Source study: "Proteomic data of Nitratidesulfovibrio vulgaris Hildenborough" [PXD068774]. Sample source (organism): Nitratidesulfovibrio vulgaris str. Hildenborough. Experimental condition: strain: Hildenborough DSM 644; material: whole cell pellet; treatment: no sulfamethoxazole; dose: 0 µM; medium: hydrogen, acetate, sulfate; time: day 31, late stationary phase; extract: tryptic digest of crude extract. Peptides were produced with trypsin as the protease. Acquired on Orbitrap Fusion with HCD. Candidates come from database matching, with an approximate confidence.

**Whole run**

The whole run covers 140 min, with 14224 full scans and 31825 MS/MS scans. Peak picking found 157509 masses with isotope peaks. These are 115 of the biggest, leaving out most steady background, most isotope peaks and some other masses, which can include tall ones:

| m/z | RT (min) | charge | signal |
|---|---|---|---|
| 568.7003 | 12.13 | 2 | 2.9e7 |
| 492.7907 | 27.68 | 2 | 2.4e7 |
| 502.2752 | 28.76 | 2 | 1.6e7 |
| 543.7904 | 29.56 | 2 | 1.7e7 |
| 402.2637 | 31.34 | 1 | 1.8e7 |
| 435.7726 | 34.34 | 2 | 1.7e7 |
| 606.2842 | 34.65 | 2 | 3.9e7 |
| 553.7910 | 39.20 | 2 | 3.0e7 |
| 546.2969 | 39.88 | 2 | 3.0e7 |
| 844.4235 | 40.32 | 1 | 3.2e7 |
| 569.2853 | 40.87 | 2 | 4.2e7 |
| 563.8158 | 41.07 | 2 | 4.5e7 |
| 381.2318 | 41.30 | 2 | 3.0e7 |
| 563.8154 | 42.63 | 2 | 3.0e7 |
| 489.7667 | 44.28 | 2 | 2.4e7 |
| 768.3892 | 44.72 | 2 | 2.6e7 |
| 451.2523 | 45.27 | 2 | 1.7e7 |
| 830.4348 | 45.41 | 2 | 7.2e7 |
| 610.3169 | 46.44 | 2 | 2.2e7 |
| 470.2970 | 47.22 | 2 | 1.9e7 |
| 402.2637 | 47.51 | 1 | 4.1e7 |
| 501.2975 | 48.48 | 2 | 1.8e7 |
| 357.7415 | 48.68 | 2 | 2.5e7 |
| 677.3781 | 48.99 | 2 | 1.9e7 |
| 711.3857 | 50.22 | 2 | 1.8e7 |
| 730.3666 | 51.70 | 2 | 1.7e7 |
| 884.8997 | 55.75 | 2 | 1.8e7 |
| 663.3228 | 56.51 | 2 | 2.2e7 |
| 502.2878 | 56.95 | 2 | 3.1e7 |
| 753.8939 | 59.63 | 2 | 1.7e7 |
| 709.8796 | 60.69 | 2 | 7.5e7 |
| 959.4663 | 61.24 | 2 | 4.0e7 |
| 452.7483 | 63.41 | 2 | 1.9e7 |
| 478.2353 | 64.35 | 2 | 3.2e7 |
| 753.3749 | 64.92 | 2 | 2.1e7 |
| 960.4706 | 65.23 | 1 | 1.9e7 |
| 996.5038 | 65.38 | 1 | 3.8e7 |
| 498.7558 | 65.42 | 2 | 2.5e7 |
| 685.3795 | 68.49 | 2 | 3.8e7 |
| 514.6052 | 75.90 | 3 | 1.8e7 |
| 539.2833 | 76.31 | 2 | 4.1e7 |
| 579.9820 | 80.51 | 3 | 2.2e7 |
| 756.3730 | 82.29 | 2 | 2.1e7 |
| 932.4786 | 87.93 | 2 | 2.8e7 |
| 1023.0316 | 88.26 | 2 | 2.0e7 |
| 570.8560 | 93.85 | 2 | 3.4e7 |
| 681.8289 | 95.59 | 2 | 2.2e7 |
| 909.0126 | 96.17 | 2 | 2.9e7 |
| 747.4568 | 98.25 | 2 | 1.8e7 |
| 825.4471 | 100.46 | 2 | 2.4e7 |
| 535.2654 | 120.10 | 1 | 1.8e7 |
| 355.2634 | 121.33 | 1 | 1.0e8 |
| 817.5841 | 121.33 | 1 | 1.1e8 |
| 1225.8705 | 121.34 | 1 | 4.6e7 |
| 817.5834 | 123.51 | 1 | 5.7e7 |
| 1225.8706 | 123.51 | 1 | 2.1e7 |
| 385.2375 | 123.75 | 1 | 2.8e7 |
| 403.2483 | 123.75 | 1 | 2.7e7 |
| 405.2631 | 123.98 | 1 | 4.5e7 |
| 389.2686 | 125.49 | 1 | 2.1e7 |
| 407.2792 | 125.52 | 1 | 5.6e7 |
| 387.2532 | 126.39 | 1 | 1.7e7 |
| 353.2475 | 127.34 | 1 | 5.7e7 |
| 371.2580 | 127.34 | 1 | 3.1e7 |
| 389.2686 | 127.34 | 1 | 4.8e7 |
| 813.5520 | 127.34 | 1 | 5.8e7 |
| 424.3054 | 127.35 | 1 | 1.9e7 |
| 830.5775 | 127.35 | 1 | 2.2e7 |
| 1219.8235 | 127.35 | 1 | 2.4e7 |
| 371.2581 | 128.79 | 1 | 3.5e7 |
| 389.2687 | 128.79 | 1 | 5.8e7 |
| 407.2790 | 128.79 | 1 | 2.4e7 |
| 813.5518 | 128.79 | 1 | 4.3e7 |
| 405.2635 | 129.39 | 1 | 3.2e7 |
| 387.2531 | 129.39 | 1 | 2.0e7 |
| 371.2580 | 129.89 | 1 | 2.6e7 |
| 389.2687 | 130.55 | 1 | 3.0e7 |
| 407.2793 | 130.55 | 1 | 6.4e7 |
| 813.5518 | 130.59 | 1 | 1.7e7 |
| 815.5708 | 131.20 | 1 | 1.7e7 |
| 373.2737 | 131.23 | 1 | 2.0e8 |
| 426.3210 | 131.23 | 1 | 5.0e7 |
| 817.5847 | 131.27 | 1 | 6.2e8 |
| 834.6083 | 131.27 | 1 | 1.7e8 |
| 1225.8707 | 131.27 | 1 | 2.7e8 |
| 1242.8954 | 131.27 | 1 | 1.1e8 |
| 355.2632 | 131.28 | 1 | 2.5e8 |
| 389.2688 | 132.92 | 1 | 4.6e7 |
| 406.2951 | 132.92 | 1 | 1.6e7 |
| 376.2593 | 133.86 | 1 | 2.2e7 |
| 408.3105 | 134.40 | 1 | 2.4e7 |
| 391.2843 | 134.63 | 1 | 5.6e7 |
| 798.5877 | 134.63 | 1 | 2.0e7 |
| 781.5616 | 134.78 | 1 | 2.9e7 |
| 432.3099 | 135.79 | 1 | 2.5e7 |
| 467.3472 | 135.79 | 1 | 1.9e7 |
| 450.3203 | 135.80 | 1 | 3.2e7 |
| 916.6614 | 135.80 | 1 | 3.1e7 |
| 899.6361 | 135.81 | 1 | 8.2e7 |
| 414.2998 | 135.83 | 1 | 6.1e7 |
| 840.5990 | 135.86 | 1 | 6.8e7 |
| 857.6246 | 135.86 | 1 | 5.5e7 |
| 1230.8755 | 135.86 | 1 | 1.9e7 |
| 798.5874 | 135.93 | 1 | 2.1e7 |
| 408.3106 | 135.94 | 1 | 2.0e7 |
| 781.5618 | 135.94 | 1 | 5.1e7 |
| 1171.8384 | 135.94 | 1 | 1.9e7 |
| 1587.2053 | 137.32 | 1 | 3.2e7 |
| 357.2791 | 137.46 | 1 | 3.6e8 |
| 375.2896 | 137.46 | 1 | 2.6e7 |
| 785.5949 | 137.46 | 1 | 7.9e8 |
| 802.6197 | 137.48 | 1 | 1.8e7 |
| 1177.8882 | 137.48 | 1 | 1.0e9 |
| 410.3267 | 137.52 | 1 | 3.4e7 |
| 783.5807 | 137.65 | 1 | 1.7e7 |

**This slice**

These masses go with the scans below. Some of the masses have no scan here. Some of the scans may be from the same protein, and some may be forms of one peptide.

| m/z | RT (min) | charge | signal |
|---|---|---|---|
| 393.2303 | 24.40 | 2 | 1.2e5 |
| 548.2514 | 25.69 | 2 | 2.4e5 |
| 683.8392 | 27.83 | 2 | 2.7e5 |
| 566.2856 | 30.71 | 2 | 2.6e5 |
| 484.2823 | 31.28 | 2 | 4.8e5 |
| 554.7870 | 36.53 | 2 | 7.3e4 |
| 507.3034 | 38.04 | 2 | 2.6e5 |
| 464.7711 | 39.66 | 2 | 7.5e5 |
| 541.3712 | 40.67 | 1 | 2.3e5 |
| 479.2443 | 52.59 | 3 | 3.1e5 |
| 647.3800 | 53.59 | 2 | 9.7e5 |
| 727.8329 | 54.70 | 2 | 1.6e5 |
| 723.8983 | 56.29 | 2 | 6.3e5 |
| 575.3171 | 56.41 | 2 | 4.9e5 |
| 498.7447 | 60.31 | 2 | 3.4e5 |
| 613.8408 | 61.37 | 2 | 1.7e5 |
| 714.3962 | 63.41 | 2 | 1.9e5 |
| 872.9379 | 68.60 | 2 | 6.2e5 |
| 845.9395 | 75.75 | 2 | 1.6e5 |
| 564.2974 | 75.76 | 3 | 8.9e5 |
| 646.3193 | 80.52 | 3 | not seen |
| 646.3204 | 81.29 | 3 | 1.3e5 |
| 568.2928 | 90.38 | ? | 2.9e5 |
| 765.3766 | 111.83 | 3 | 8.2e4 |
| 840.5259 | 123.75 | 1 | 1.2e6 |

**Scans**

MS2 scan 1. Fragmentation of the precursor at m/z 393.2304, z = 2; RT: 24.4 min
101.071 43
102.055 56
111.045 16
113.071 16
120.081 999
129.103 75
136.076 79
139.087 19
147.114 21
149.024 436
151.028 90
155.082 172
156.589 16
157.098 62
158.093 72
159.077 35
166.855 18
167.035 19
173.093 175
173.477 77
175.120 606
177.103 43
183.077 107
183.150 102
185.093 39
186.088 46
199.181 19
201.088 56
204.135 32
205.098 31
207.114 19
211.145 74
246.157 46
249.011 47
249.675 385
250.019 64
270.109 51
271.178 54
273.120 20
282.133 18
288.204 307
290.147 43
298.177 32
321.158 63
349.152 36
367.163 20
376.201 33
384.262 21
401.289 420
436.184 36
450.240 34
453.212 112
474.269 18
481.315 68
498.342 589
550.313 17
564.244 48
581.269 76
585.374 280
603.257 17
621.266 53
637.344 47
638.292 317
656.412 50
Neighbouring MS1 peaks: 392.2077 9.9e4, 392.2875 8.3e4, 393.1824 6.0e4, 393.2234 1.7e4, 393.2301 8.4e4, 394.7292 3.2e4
Sequence: EASPLIR
Assignment confidence: very strong
Other contenders: none in contention
Ions assigned: a1 102.055 | internal-SP-CO 157.098 | y1-NH3 158.093 | internal-AS 159.077 | a2 173.093 | y1 175.120 | b2-H2O 183.077 | internal-PL-CO 183.150 | internal-SP 185.093 | b2 201.088 | internal-PL 211.145 | y4^2+ 249.675 | b3-H2O 270.109 | y2-NH3 271.178 | y2 288.204 | internal-SPL 298.177 | b4-H2O 367.163 | y3-NH3 384.262 | y3 401.289 | y4-NH3 481.315 | y4 498.342 | y5 585.374 | y6 656.412

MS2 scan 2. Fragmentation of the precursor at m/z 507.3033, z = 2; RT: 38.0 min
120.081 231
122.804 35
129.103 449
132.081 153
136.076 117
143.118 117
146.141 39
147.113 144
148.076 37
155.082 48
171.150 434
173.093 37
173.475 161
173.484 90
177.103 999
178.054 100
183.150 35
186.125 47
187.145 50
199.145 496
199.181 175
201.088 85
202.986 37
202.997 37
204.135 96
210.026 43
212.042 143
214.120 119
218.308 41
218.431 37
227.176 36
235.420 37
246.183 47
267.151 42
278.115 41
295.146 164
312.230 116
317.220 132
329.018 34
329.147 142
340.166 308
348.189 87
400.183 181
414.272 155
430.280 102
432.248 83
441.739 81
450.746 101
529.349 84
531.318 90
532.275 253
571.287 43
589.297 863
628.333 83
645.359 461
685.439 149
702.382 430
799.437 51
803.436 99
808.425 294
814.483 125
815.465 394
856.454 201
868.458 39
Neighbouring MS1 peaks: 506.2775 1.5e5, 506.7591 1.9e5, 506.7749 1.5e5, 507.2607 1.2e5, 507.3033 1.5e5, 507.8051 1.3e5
Sequence: VVIIGPSGSGK
Assignment confidence: very strong
Other contenders: none in contention
Ions assigned: y1-H2O 129.103 | y1 147.113 | a2 171.150 | y2-H2O 186.125 | b2 199.145 | y2 204.135 | b3 312.230 | internal-PSGS 329.147 | y4 348.189 | y6 532.275 | y7-H2O 571.287 | y7 589.297 | y8 702.382 | y9 815.465
Likely interfering peptide: AEEGVVALAR/2 at m/z 507.78, with b2 201.088 | y4 430.280 | y5 529.349 | y7 685.439 | y8 814.483

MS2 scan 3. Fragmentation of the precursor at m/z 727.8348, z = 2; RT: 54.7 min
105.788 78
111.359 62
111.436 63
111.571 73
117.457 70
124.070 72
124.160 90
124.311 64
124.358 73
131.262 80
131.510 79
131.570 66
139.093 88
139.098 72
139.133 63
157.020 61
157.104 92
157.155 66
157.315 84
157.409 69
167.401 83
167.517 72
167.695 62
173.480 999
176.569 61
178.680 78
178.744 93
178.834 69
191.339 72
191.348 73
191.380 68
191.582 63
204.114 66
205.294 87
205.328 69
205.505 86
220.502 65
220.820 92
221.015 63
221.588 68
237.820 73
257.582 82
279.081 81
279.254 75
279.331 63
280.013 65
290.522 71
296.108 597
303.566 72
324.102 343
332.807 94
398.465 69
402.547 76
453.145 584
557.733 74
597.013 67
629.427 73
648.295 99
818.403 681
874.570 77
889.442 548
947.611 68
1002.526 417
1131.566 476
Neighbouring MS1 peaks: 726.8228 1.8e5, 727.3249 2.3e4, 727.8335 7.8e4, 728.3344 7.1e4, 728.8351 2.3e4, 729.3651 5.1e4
Sequence: C[Carbamidomethyl]YELAGLTQEDR
Assignment confidence: strong
Other contenders: none in contention
Ions assigned: a2 296.108 | b2 324.102 | b3 453.145 | y5 648.295 | y7 818.403 | y8 889.442 | y9 1002.526 | y10 1131.566

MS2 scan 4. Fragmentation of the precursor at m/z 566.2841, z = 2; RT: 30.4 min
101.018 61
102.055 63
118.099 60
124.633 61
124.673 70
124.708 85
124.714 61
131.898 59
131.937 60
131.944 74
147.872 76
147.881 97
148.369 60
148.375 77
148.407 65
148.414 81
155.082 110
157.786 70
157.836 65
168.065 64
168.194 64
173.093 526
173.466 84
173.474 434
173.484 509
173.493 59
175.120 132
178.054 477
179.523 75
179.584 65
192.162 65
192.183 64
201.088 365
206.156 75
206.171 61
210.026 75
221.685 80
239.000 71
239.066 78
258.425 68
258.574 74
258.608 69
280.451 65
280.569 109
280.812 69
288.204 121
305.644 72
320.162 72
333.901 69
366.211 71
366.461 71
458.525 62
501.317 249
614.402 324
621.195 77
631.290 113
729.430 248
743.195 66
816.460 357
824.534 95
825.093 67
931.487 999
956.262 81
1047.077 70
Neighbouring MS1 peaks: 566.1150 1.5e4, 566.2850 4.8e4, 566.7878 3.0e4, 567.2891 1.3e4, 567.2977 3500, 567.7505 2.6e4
Sequence: AEDSDINVIR
Assignment confidence: very strong
Other contenders: none in contention
Ions assigned: immonium E 102.055 | a2 173.093 | y1 175.120 | b2 201.088 | y2 288.204 | y4 501.317 | y5 614.402 | y6 729.430 | y7 816.460 | y8 931.487

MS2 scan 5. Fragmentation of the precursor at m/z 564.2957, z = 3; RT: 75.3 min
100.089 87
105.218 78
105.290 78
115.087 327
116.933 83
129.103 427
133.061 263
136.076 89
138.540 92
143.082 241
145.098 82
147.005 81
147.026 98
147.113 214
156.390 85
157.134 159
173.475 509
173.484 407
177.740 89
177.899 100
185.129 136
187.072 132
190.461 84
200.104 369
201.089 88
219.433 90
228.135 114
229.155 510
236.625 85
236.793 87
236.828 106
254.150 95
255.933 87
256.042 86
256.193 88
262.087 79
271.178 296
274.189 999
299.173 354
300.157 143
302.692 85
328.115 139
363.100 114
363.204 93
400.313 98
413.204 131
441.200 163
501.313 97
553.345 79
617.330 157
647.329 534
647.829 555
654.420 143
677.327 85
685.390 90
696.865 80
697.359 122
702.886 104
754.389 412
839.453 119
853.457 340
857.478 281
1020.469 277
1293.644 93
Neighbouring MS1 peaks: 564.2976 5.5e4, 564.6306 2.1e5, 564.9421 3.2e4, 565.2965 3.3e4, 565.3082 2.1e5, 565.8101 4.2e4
Sequence: AAGVVPDDIVHLDDVR
Assignment confidence: very strong
Other contenders: none in contention
Ions assigned: a2 115.087 | b2 143.082 | b3 200.104 | internal-AGV 228.135 | a4 271.178 | y2 274.189 | b4 299.173 | internal-PDD 328.115 | internal-PDDI 441.200 | y5 617.330 | y11^2+ 647.329 | y11^2+ 13C 647.829 | internal-PDDIVH 677.327 | y12^2+ 696.865 | y6 754.389 | y7 853.457 | y11 1293.644

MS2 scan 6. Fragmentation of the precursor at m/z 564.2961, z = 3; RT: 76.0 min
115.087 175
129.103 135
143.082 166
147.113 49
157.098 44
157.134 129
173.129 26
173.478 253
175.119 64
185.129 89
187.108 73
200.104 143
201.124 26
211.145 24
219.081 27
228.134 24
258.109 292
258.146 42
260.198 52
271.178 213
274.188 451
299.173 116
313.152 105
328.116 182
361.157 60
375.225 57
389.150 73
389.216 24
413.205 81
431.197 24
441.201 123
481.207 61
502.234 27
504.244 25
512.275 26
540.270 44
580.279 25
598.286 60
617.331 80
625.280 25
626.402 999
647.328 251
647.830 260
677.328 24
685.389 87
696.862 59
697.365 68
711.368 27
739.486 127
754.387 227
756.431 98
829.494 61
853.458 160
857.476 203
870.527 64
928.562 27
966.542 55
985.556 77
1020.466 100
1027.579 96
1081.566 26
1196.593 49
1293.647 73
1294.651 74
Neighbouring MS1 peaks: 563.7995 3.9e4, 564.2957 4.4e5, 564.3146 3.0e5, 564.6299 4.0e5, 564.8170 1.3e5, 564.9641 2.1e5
The same precursor as scan 5. Shared peaks include scan 5's b4, y2, y5, y6, y7, y11, y11^2+ and y12^2+.
Sequence: AAGVVPDDIVHLDDVR
Assignment confidence: very strong
Other contenders: none in contention
Ions assigned: a2 115.087 | b2 143.082 | y1 175.119 | b3 200.104 | internal-AGV 228.134 | a4 271.178 | y2 274.188 | b4 299.173 | internal-PDD 328.116 | y3 389.216 | internal-PDDI 441.201 | internal-HLDD 481.207 | y4 504.244 | internal-PDDIV 540.270 | y5 617.331 | y11^2+ 647.328 | y11^2+ 13C 647.830 | internal-PDDIVH 677.328 | y12^2+ 696.862 | y12^2+ 13C 697.365 | y6 754.387 | y7 853.458 | y8 966.542 | y9 1081.566 | y10 1196.593 | y11 1293.647 | y11 13C 1294.651

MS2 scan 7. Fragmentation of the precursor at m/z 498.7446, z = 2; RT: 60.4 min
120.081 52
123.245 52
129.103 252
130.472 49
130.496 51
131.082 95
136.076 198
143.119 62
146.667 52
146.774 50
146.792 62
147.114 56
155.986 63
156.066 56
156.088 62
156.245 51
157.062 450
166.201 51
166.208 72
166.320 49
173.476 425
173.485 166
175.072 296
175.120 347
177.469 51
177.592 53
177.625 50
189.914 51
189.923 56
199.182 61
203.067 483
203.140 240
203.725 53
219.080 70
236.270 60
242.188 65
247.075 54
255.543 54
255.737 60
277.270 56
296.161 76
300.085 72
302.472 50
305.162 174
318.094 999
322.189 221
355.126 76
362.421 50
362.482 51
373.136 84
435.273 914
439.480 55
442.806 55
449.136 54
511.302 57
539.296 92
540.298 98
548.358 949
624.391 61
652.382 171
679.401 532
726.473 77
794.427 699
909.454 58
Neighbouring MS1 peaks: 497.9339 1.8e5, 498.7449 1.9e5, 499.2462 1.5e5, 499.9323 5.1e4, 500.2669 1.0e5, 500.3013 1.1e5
Sequence: SDDMIIFR
Assignment confidence: very strong
Other contenders: none in contention
Ions assigned: immonium F 120.081 | a2 175.072 | y1 175.120 | b2 203.067 | internal-DM-CO 219.080 | internal-DM 247.075 | b3-H2O 300.085 | y2-NH3 305.162 | b3 318.094 | y2 322.189 | y3 435.273 | b4 449.136 | y4 548.358 | y5 679.401 | y6 794.427 | y7 909.454

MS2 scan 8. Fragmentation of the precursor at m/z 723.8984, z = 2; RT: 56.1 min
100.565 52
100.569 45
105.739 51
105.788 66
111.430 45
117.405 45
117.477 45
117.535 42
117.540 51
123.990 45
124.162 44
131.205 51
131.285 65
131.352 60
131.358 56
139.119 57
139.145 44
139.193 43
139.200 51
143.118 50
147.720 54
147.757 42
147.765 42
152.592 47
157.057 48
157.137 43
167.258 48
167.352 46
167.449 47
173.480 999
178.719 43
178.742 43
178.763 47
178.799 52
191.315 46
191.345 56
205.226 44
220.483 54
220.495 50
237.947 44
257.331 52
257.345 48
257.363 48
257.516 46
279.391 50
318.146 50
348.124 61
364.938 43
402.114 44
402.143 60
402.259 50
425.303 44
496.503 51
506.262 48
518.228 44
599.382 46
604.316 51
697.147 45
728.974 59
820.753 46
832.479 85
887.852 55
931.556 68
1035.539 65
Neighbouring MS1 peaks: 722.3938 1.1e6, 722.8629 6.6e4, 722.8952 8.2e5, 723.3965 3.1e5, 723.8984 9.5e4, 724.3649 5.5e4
Sequence: IKWLTGGSNLMAR
Assignment confidence: weak
Other contenders: none in contention
Ions assigned: y5 604.316

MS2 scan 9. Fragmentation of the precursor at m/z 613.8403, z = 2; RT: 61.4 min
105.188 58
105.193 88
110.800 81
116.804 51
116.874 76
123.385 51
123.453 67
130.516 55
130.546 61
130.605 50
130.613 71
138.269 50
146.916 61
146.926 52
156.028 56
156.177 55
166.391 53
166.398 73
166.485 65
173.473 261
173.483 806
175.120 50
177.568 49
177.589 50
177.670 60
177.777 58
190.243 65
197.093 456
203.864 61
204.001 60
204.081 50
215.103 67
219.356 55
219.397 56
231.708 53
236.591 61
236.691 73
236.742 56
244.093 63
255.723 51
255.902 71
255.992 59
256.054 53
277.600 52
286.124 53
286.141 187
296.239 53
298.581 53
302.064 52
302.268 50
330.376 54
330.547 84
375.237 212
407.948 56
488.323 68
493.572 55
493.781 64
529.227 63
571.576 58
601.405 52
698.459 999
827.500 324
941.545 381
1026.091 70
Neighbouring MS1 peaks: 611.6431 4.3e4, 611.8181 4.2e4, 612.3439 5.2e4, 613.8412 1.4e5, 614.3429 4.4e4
Sequence: [Acetyl]-TAANEPIISIR
Assignment confidence: very strong
Other contenders: none in contention
Ions assigned: y1 175.120 | b2-H2O 197.093 | b2 215.103 | internal-NE 244.093 | b3 286.141 | y3 375.237 | y4 488.323 | b5 529.227 | y5 601.405 | y6 698.459 | y7 827.500 | y8 941.545

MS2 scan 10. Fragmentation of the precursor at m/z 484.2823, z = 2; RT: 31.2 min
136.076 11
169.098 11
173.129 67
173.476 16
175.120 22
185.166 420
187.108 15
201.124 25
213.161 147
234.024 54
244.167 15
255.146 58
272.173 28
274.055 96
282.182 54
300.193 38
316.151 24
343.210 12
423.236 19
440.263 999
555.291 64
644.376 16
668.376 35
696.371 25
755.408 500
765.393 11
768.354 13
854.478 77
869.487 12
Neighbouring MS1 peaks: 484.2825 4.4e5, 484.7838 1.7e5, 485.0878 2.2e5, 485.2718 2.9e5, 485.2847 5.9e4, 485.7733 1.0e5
Sequence: IVSIDPAPR
Assignment confidence: very strong
Other contenders: none in contention
Ions assigned: internal-PA 169.098 | internal-SI-CO 173.129 | y1 175.120 | a2 185.166 | internal-VS 187.108 | internal-SI 201.124 | b2 213.161 | y2-NH3 255.146 | y2 272.173 | b3-H2O 282.182 | b3 300.193 | internal-SID 316.151 | y3 343.210 | y4-NH3 423.236 | y4 440.263 | y5 555.291 | y6 668.376 | y7 755.408 | y8 854.478

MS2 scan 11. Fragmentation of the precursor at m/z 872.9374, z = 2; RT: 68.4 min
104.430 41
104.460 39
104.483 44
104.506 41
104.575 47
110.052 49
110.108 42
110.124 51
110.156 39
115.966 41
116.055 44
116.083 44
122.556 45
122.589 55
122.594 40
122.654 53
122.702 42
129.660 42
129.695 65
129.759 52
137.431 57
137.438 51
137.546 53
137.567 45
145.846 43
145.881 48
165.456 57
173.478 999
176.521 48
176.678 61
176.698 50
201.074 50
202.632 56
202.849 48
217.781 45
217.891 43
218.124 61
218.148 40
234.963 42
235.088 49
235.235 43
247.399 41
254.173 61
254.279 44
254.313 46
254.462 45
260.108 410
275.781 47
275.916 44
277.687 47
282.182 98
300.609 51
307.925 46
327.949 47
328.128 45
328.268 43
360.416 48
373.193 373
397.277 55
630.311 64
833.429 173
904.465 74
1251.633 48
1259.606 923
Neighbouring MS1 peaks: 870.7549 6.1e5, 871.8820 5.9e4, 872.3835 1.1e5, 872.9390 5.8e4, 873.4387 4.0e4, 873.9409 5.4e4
Sequence: VC[Carbamidomethyl]IIPEEAPNAFATGR
Assignment confidence: strong
Other contenders: none in contention
Ions assigned: b2 260.108 | b3 373.193 | y12^2+ 630.311 | y8 833.429 | y9 904.465 | y12 1259.606

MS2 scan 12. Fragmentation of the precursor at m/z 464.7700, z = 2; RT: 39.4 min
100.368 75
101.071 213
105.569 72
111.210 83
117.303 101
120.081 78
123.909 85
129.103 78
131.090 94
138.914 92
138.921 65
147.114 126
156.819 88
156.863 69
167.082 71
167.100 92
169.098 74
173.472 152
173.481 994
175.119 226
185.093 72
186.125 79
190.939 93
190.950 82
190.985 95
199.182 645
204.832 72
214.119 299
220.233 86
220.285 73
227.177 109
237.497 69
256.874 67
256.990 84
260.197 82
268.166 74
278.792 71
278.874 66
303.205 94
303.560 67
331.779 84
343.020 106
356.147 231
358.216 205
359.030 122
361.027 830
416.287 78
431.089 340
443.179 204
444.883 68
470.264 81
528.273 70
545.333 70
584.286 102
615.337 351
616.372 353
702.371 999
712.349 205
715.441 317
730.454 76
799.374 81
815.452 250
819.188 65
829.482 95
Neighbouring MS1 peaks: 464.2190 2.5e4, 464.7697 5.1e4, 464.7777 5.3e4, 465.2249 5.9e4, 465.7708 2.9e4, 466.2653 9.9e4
Sequence: ILSPEELK
Assignment confidence: very strong
Other contenders: none in contention
Ions assigned: y1-H2O 129.103 | y1 147.114 | a2 199.182 | b2 227.177 | y2 260.197 | internal-PEE 356.147 | internal-SPEE 443.179 | y5 615.337 | y6 702.371 | y7 815.452

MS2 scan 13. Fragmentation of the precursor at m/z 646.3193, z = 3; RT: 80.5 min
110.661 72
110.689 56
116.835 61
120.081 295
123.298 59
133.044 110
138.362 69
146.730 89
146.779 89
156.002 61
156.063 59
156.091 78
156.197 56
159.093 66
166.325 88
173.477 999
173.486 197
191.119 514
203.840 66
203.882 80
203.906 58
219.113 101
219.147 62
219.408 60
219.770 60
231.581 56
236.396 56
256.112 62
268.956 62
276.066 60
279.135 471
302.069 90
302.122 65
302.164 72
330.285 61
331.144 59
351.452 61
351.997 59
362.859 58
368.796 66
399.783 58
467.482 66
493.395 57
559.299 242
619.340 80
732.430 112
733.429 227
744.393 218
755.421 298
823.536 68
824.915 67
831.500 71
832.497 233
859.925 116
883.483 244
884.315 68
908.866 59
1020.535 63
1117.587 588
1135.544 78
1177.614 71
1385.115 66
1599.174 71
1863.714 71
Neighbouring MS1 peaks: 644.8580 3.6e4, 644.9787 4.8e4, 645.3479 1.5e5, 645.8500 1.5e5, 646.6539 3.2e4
Sequence: AFAC[Carbamidomethyl]DAALPHGAPGQGGALR
Assignment confidence: strong
Other contenders: none in contention
Ions assigned: immonium F 120.081 | immonium C(cam) 133.044 | a2 191.119 | b2 219.113 | y12^2+ 559.299 | y16^2+ 744.393 | y8 755.421 | y18^2+ 859.925 | y10 883.483 | y11 1020.535 | y12 1117.587
Likely interfering peptide: LGC[Carbamidomethyl]GAVLTELTR/2 at m/z 645.35, with b3 331.144 | y5 619.340 | y6 732.430 | y7 831.500

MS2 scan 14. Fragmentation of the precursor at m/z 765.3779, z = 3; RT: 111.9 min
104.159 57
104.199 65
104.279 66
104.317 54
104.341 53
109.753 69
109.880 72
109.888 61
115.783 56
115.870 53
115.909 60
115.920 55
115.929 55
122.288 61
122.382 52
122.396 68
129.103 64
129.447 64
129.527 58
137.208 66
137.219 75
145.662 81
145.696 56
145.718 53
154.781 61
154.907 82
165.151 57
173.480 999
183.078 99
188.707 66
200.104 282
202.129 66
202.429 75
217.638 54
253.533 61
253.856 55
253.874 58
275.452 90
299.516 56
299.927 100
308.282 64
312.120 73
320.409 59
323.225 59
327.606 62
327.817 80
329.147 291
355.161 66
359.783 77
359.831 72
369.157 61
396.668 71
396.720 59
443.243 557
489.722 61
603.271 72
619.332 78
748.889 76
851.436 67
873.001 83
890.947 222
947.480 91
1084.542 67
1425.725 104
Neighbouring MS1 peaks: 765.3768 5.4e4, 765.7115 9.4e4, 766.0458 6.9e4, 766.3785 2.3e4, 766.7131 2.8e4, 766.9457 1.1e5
Sequence: AQEVSPADAPMLHAMVDELAAK
Assignment confidence: strong
Other contenders: none in contention
Ions assigned: y1-H2O 129.103 | b2-NH3 183.078 | b2 200.104 | b3-NH3 312.120 | b3 329.147 | y14^2+ 748.889 | y9 947.480 | y10 1084.542 | y13 1425.725

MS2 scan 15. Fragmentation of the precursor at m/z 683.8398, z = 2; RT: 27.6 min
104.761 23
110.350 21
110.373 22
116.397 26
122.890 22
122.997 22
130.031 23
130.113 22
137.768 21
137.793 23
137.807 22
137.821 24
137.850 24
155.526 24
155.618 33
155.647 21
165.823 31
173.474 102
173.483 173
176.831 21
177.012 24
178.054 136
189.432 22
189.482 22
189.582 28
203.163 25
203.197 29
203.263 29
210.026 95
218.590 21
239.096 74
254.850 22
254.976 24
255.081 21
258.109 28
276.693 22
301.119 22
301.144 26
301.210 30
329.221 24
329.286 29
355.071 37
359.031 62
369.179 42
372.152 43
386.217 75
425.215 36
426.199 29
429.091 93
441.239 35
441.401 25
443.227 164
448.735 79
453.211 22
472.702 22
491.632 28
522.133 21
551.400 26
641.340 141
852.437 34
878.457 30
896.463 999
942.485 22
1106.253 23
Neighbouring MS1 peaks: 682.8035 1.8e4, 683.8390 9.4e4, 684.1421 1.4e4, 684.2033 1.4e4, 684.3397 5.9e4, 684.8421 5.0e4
Sequence: AGEGGVPGTPGTPGGR
Assignment confidence: strong
Other contenders: none in contention
Ions assigned: b3 258.109 | b5 372.152 | y4 386.217 | y10^2+ 448.735 | b6-H2O 453.211 | y7 641.340 | y10-H2O 878.457 | y10 896.463

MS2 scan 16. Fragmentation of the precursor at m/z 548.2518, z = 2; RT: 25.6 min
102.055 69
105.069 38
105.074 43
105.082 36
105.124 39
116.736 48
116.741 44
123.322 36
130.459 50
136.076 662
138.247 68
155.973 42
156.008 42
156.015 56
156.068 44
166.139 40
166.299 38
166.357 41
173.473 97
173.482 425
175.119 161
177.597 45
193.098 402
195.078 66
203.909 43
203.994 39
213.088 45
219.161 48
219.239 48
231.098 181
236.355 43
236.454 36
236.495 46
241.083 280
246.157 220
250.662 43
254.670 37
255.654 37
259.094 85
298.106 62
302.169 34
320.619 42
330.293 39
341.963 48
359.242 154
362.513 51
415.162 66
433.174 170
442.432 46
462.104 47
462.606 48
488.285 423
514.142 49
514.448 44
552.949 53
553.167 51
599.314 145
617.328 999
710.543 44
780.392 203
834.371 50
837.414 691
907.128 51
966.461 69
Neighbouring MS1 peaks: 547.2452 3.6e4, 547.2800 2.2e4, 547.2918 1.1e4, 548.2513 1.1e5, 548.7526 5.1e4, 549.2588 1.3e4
Sequence: EEGYEEIAR
Assignment confidence: very strong
Other contenders: none in contention
Ions assigned: a1 102.055 | immonium Y 136.076 | y1 175.119 | a2 231.098 | b2-H2O 241.083 | y2 246.157 | b2 259.094 | b3-H2O 298.106 | y3 359.242 | y4 488.285 | y5-H2O 599.314 | y5 617.328 | y6 780.392 | y7 837.414 | y8 966.461

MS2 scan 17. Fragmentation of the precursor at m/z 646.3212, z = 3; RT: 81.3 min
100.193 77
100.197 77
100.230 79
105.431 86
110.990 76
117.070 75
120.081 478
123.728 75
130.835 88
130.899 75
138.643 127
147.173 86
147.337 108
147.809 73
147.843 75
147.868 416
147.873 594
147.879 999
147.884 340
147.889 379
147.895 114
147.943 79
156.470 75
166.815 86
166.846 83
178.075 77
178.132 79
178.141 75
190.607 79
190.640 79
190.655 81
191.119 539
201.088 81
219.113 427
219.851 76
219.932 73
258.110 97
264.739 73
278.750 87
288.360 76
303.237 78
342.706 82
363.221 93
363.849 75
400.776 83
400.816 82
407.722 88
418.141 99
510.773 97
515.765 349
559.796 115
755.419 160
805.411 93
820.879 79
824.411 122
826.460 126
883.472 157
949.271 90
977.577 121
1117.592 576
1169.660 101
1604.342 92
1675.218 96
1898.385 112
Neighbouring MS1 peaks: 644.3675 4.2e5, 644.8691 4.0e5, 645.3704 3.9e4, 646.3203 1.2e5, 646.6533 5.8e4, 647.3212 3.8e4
The same precursor as scan 13. Recurring here: that scan's b2, y8, y10 and y12.
Sequence: AFAC[Carbamidomethyl]DAALPHGAPGQGGALR
Assignment confidence: strong
Other contenders: none in contention
Ions assigned: immonium F 120.081 | a2 191.119 | b2 219.113 | internal-DAA 258.110 | internal-AC[Carbamidomethyl]DA 418.141 | y11^2+ 510.773 | y8 755.419 | y17^2+ 824.411 | y9 826.460 | y10 883.472 | y12 1117.592

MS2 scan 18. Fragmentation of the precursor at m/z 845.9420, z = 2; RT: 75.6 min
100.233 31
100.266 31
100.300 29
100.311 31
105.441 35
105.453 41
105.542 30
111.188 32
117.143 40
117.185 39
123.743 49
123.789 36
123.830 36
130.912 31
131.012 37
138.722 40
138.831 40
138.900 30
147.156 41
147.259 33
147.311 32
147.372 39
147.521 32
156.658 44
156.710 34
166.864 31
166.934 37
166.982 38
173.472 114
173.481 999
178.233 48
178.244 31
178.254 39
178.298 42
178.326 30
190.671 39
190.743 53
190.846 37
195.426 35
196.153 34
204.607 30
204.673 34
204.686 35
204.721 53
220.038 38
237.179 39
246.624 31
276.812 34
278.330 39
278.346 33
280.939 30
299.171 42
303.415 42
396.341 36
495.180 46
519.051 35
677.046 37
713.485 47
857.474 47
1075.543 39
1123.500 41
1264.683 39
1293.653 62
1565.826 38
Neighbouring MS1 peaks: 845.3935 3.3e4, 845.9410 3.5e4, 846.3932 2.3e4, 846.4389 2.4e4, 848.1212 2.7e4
Sequence: AAGVVPDDIVHLDDVR
Assignment confidence: weak
Other contenders: none in contention
Ions assigned: b4 299.171 | y11 1293.653

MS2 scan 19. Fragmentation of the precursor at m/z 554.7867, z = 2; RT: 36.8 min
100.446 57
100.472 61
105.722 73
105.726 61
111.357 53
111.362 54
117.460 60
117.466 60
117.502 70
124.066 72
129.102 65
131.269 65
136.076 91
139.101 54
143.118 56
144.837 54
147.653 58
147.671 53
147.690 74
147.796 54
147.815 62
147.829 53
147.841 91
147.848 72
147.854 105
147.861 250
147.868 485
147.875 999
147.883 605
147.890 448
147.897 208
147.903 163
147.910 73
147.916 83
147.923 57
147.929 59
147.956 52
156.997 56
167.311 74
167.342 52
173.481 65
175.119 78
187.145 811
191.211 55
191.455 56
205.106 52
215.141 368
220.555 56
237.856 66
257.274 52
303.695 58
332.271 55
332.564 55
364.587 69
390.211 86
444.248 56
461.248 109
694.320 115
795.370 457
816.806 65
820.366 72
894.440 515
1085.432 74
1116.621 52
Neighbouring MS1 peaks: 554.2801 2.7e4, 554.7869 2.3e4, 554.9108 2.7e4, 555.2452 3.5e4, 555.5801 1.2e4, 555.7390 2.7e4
Sequence: TLVTSSMVDR
Assignment confidence: strong
Other contenders: none in contention
Ions assigned: y1 175.119 | a2 187.145 | b2 215.141 | y6 694.320 | y7 795.370 | y8 894.440

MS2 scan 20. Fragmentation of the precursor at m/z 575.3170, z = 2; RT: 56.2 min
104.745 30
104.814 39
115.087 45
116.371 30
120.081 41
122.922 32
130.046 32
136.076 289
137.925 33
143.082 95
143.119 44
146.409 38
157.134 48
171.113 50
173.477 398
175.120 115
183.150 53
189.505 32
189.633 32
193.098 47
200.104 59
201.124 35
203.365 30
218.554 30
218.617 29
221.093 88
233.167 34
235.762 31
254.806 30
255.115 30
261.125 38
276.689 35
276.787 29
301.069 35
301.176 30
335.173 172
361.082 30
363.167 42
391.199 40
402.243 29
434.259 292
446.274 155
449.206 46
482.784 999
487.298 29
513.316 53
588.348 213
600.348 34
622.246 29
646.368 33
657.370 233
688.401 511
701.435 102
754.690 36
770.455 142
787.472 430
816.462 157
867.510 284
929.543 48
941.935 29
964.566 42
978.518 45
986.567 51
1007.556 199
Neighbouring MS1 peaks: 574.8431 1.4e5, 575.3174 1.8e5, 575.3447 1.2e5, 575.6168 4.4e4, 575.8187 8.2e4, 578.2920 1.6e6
Sequence: YGLDITVVNR
Assignment confidence: very strong
Other contenders: none in contention
Ions assigned: immonium Y 136.076 | y1 175.120 | a2 193.098 | b2 221.093 | b4 449.206 | y4 487.298 | y5 588.348 | y6 701.435 | y7 816.462 | y8 929.543 | y9 986.567
Likely interfering peptide: ALPPLGSPAGLR/2 at m/z 574.84, with y5 513.316 | y6 600.348 | y7 657.370 | y8 770.455 | y9 867.510 | y10 964.566

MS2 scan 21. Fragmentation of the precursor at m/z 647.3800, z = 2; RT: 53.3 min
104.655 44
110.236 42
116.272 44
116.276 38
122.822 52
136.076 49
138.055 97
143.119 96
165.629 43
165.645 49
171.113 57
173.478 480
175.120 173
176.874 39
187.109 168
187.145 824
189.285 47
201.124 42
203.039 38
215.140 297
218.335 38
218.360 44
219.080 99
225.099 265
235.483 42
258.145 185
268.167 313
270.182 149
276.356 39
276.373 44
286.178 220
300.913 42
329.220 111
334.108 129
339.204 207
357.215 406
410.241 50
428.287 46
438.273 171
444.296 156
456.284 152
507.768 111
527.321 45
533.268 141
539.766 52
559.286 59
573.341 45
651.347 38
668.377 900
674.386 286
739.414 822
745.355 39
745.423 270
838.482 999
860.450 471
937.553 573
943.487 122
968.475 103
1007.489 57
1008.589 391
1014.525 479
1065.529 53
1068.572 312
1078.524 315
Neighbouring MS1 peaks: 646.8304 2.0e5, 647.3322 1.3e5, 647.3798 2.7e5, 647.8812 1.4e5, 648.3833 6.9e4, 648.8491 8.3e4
Sequence: VSVAVVAPGELPR
Assignment confidence: very strong
Other contenders: none in contention
Ions assigned: internal-VA-CO 143.119 | internal-VA 171.113 | y1 175.120 | b2 187.109 | internal-SVA 258.145 | b3-H2O 268.167 | internal-VAV 270.182 | b3 286.178 | a4 329.220 | b4-H2O 339.204 | b4 357.215 | a5 428.287 | b5-H2O 438.273 | b5 456.284 | y6-NH3 651.347 | y6 668.377 | y7 739.414 | y8 838.482 | y9 937.553 | y10 1008.589

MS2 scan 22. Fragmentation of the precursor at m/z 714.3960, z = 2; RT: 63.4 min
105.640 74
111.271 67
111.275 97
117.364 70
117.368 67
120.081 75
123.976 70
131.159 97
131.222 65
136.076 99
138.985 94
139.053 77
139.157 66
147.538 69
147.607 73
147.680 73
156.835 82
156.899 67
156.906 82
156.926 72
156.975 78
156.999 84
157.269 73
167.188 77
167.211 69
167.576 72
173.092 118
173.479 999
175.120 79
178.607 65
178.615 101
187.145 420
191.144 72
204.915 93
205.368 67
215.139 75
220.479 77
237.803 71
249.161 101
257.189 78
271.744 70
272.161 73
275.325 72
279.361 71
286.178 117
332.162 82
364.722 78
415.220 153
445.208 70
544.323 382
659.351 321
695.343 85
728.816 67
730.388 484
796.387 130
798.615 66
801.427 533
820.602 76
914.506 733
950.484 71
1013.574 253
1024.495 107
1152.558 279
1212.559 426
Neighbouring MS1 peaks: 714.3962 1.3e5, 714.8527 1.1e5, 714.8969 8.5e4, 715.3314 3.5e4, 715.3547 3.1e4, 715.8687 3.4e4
Sequence: TALEVLAAN[Deamidated]GVNVR
Assignment confidence: very strong
Other contenders: none in contention
Ions assigned: b2 173.092 | y1 175.120 | b3 286.178 | b4 415.220 | y5 544.323 | y6 659.351 | y7 730.388 | y8 801.427 | y9 914.506 | y10 1013.574

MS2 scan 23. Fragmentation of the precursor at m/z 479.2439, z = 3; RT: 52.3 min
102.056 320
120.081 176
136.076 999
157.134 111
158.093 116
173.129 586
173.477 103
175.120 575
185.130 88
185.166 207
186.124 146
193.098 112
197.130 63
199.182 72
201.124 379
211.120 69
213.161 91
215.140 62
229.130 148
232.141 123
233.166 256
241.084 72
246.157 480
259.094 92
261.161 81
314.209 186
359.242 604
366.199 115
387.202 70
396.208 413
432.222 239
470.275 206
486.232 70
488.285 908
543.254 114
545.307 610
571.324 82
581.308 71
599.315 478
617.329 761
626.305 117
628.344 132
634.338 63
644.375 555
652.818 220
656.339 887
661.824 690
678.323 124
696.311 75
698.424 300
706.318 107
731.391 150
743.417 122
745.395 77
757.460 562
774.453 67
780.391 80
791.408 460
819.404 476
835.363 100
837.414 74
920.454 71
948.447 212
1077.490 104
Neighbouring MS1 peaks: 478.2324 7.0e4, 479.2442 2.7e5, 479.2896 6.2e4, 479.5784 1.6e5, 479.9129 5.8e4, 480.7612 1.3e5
Compared with scan 16, the neutral mass is about 340.22 Da heavier. The peaks in common include that scan's y1, y2, y3, y4, y5, y6 and y7. Shifted by that mass: that scan's b2 to 599.315 (b5 here).
Sequence: IAREEGYEEIAR
Assignment confidence: very strong
Other contenders: none in contention
Ions assigned: immonium E 102.056 | immonium Y 136.076 | a2 157.134 | y1-NH3 158.093 | y1 175.120 | b2 185.130 | y2-NH3 229.130 | internal-EE-H2O 241.084 | y2 246.157 | internal-EE 259.094 | y3 359.242 | b4 470.275 | internal-AREE 486.232 | y4 488.285 | a5 571.324 | b5-H2O 581.308 | b5 599.315 | y5 617.329 | y10^2+ 626.305 | a6 628.344 | y11-H2O^2+ 652.818 | b6 656.339 | y11^2+ 661.824 | y6 780.391 | a7 791.408 | b7 819.404 | y7 837.414 | a8 920.454 | b8 948.447 | b9 1077.490
Likely interfering peptide: SIIVLAEGR/2 at m/z 479.29, with b2 201.124 | y2 232.141 | b3 314.209 | y4 432.222 | y5 545.307 | y6 644.375 | y7 757.460

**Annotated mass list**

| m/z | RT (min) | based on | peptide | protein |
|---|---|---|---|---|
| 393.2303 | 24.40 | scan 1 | EASPLIR | paaK-1 |
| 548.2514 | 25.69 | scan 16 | EEGYEEIAR | rbr |
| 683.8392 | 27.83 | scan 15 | AGEGGVPGTPGTPGGR | Methlytransferase, UbiE/COQ5 family (Q72FW2) |
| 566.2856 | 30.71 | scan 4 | AEDSDINVIR | Amino acid ABC transporter, ATP-binding protein (Q72CP7) |
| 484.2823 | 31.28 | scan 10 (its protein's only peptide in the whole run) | IVSIDPAPR | Class I SAM-dependent methyltransferase (Q72F57) (rests on one peptide) |
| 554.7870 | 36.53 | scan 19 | TLVTSSMVDR | pgm |
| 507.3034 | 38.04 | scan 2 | VVIIGPSGSGK | Amino acid ABC transporter, ATP-binding protein (Q72CP7) |
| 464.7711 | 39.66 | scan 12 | ILSPEELK | htpX |
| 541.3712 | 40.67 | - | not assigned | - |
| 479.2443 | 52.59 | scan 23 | IAREEGYEEIAR | rbr |
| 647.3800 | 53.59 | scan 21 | VSVAVVAPGELPR | paaK-1 |
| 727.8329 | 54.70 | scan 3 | C[Carbamidomethyl]YELAGLTQEDR | paaK-1 |
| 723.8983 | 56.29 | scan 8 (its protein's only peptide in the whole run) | IKWLTGGSNLMAR (uncertain) | Phage-plasmid primase, P4 family (Q727H4), if the peptide is right (rests on one peptide) |
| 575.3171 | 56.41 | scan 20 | YGLDITVVNR | pgm |
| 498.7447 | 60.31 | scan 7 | SDDMIIFR | paaK-1 |
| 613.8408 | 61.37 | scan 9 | [Acetyl]-TAANEPIISIR | Amino acid ABC transporter, ATP-binding protein (Q72CP7) |
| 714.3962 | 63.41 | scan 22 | TALEVLAAN[Deamidated]GVNVR | pgm |
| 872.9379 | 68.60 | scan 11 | VC[Carbamidomethyl]IIPEEAPNAFATGR | htpX |
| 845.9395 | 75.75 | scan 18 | AAGVVPDDIVHLDDVR (uncertain) | paaK-1, if the peptide is right |
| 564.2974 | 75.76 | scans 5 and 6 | AAGVVPDDIVHLDDVR | paaK-1 |
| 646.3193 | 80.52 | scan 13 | AFAC[Carbamidomethyl]DAALPHGAPGQGGALR | Methlytransferase, UbiE/COQ5 family (Q72FW2) |
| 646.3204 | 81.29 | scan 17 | AFAC[Carbamidomethyl]DAALPHGAPGQGGALR | Methlytransferase, UbiE/COQ5 family (Q72FW2) |
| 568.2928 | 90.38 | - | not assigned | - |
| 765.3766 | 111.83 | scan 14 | AQEVSPADAPMLHAMVDELAAK | htpX |
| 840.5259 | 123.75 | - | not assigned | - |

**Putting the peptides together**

- Scans 1, 3, 5, 6, 7 and 21: 5 peptides of Phenylacetate-coenzyme A ligase (paaK-1, Q72ES9). These scans cover residues 44-59, 118-129, 291-297, 327-334 and 404-416 of its 432 residues. Scan 18 may belong here too.
- Scans 2, 4 and 9: 3 peptides of Amino acid ABC transporter, ATP-binding protein (DVU_1236, Q72CP7). These scans cover residues 2-12, 37-47 and 74-83 of its 247 residues.
- Scans 11, 12 and 14: 3 peptides of Protease HtpX homolog (htpX, Q728V8). These scans cover residues 59-80, 88-103 and 119-126 of its 286 residues.
- Scans 13, 15 and 17: 2 peptides of Methlytransferase, UbiE/COQ5 family (DVU_0101, Q72FW2). These scans cover residues 229-244 and 303-322 of its 508 residues.
- Scans 16 and 23: 2 peptides of Rubrerythrin (rbr, P24931). These scans cover residues 108-119 of its 191 residues.
- Scans 19, 20 and 22: 3 peptides of Phosphoglucomutase, alpha-D-glucose phosphate-specific (pgm, Q72C56). These scans cover residues 97-110, 252-261 and 349-358 of its 551 residues.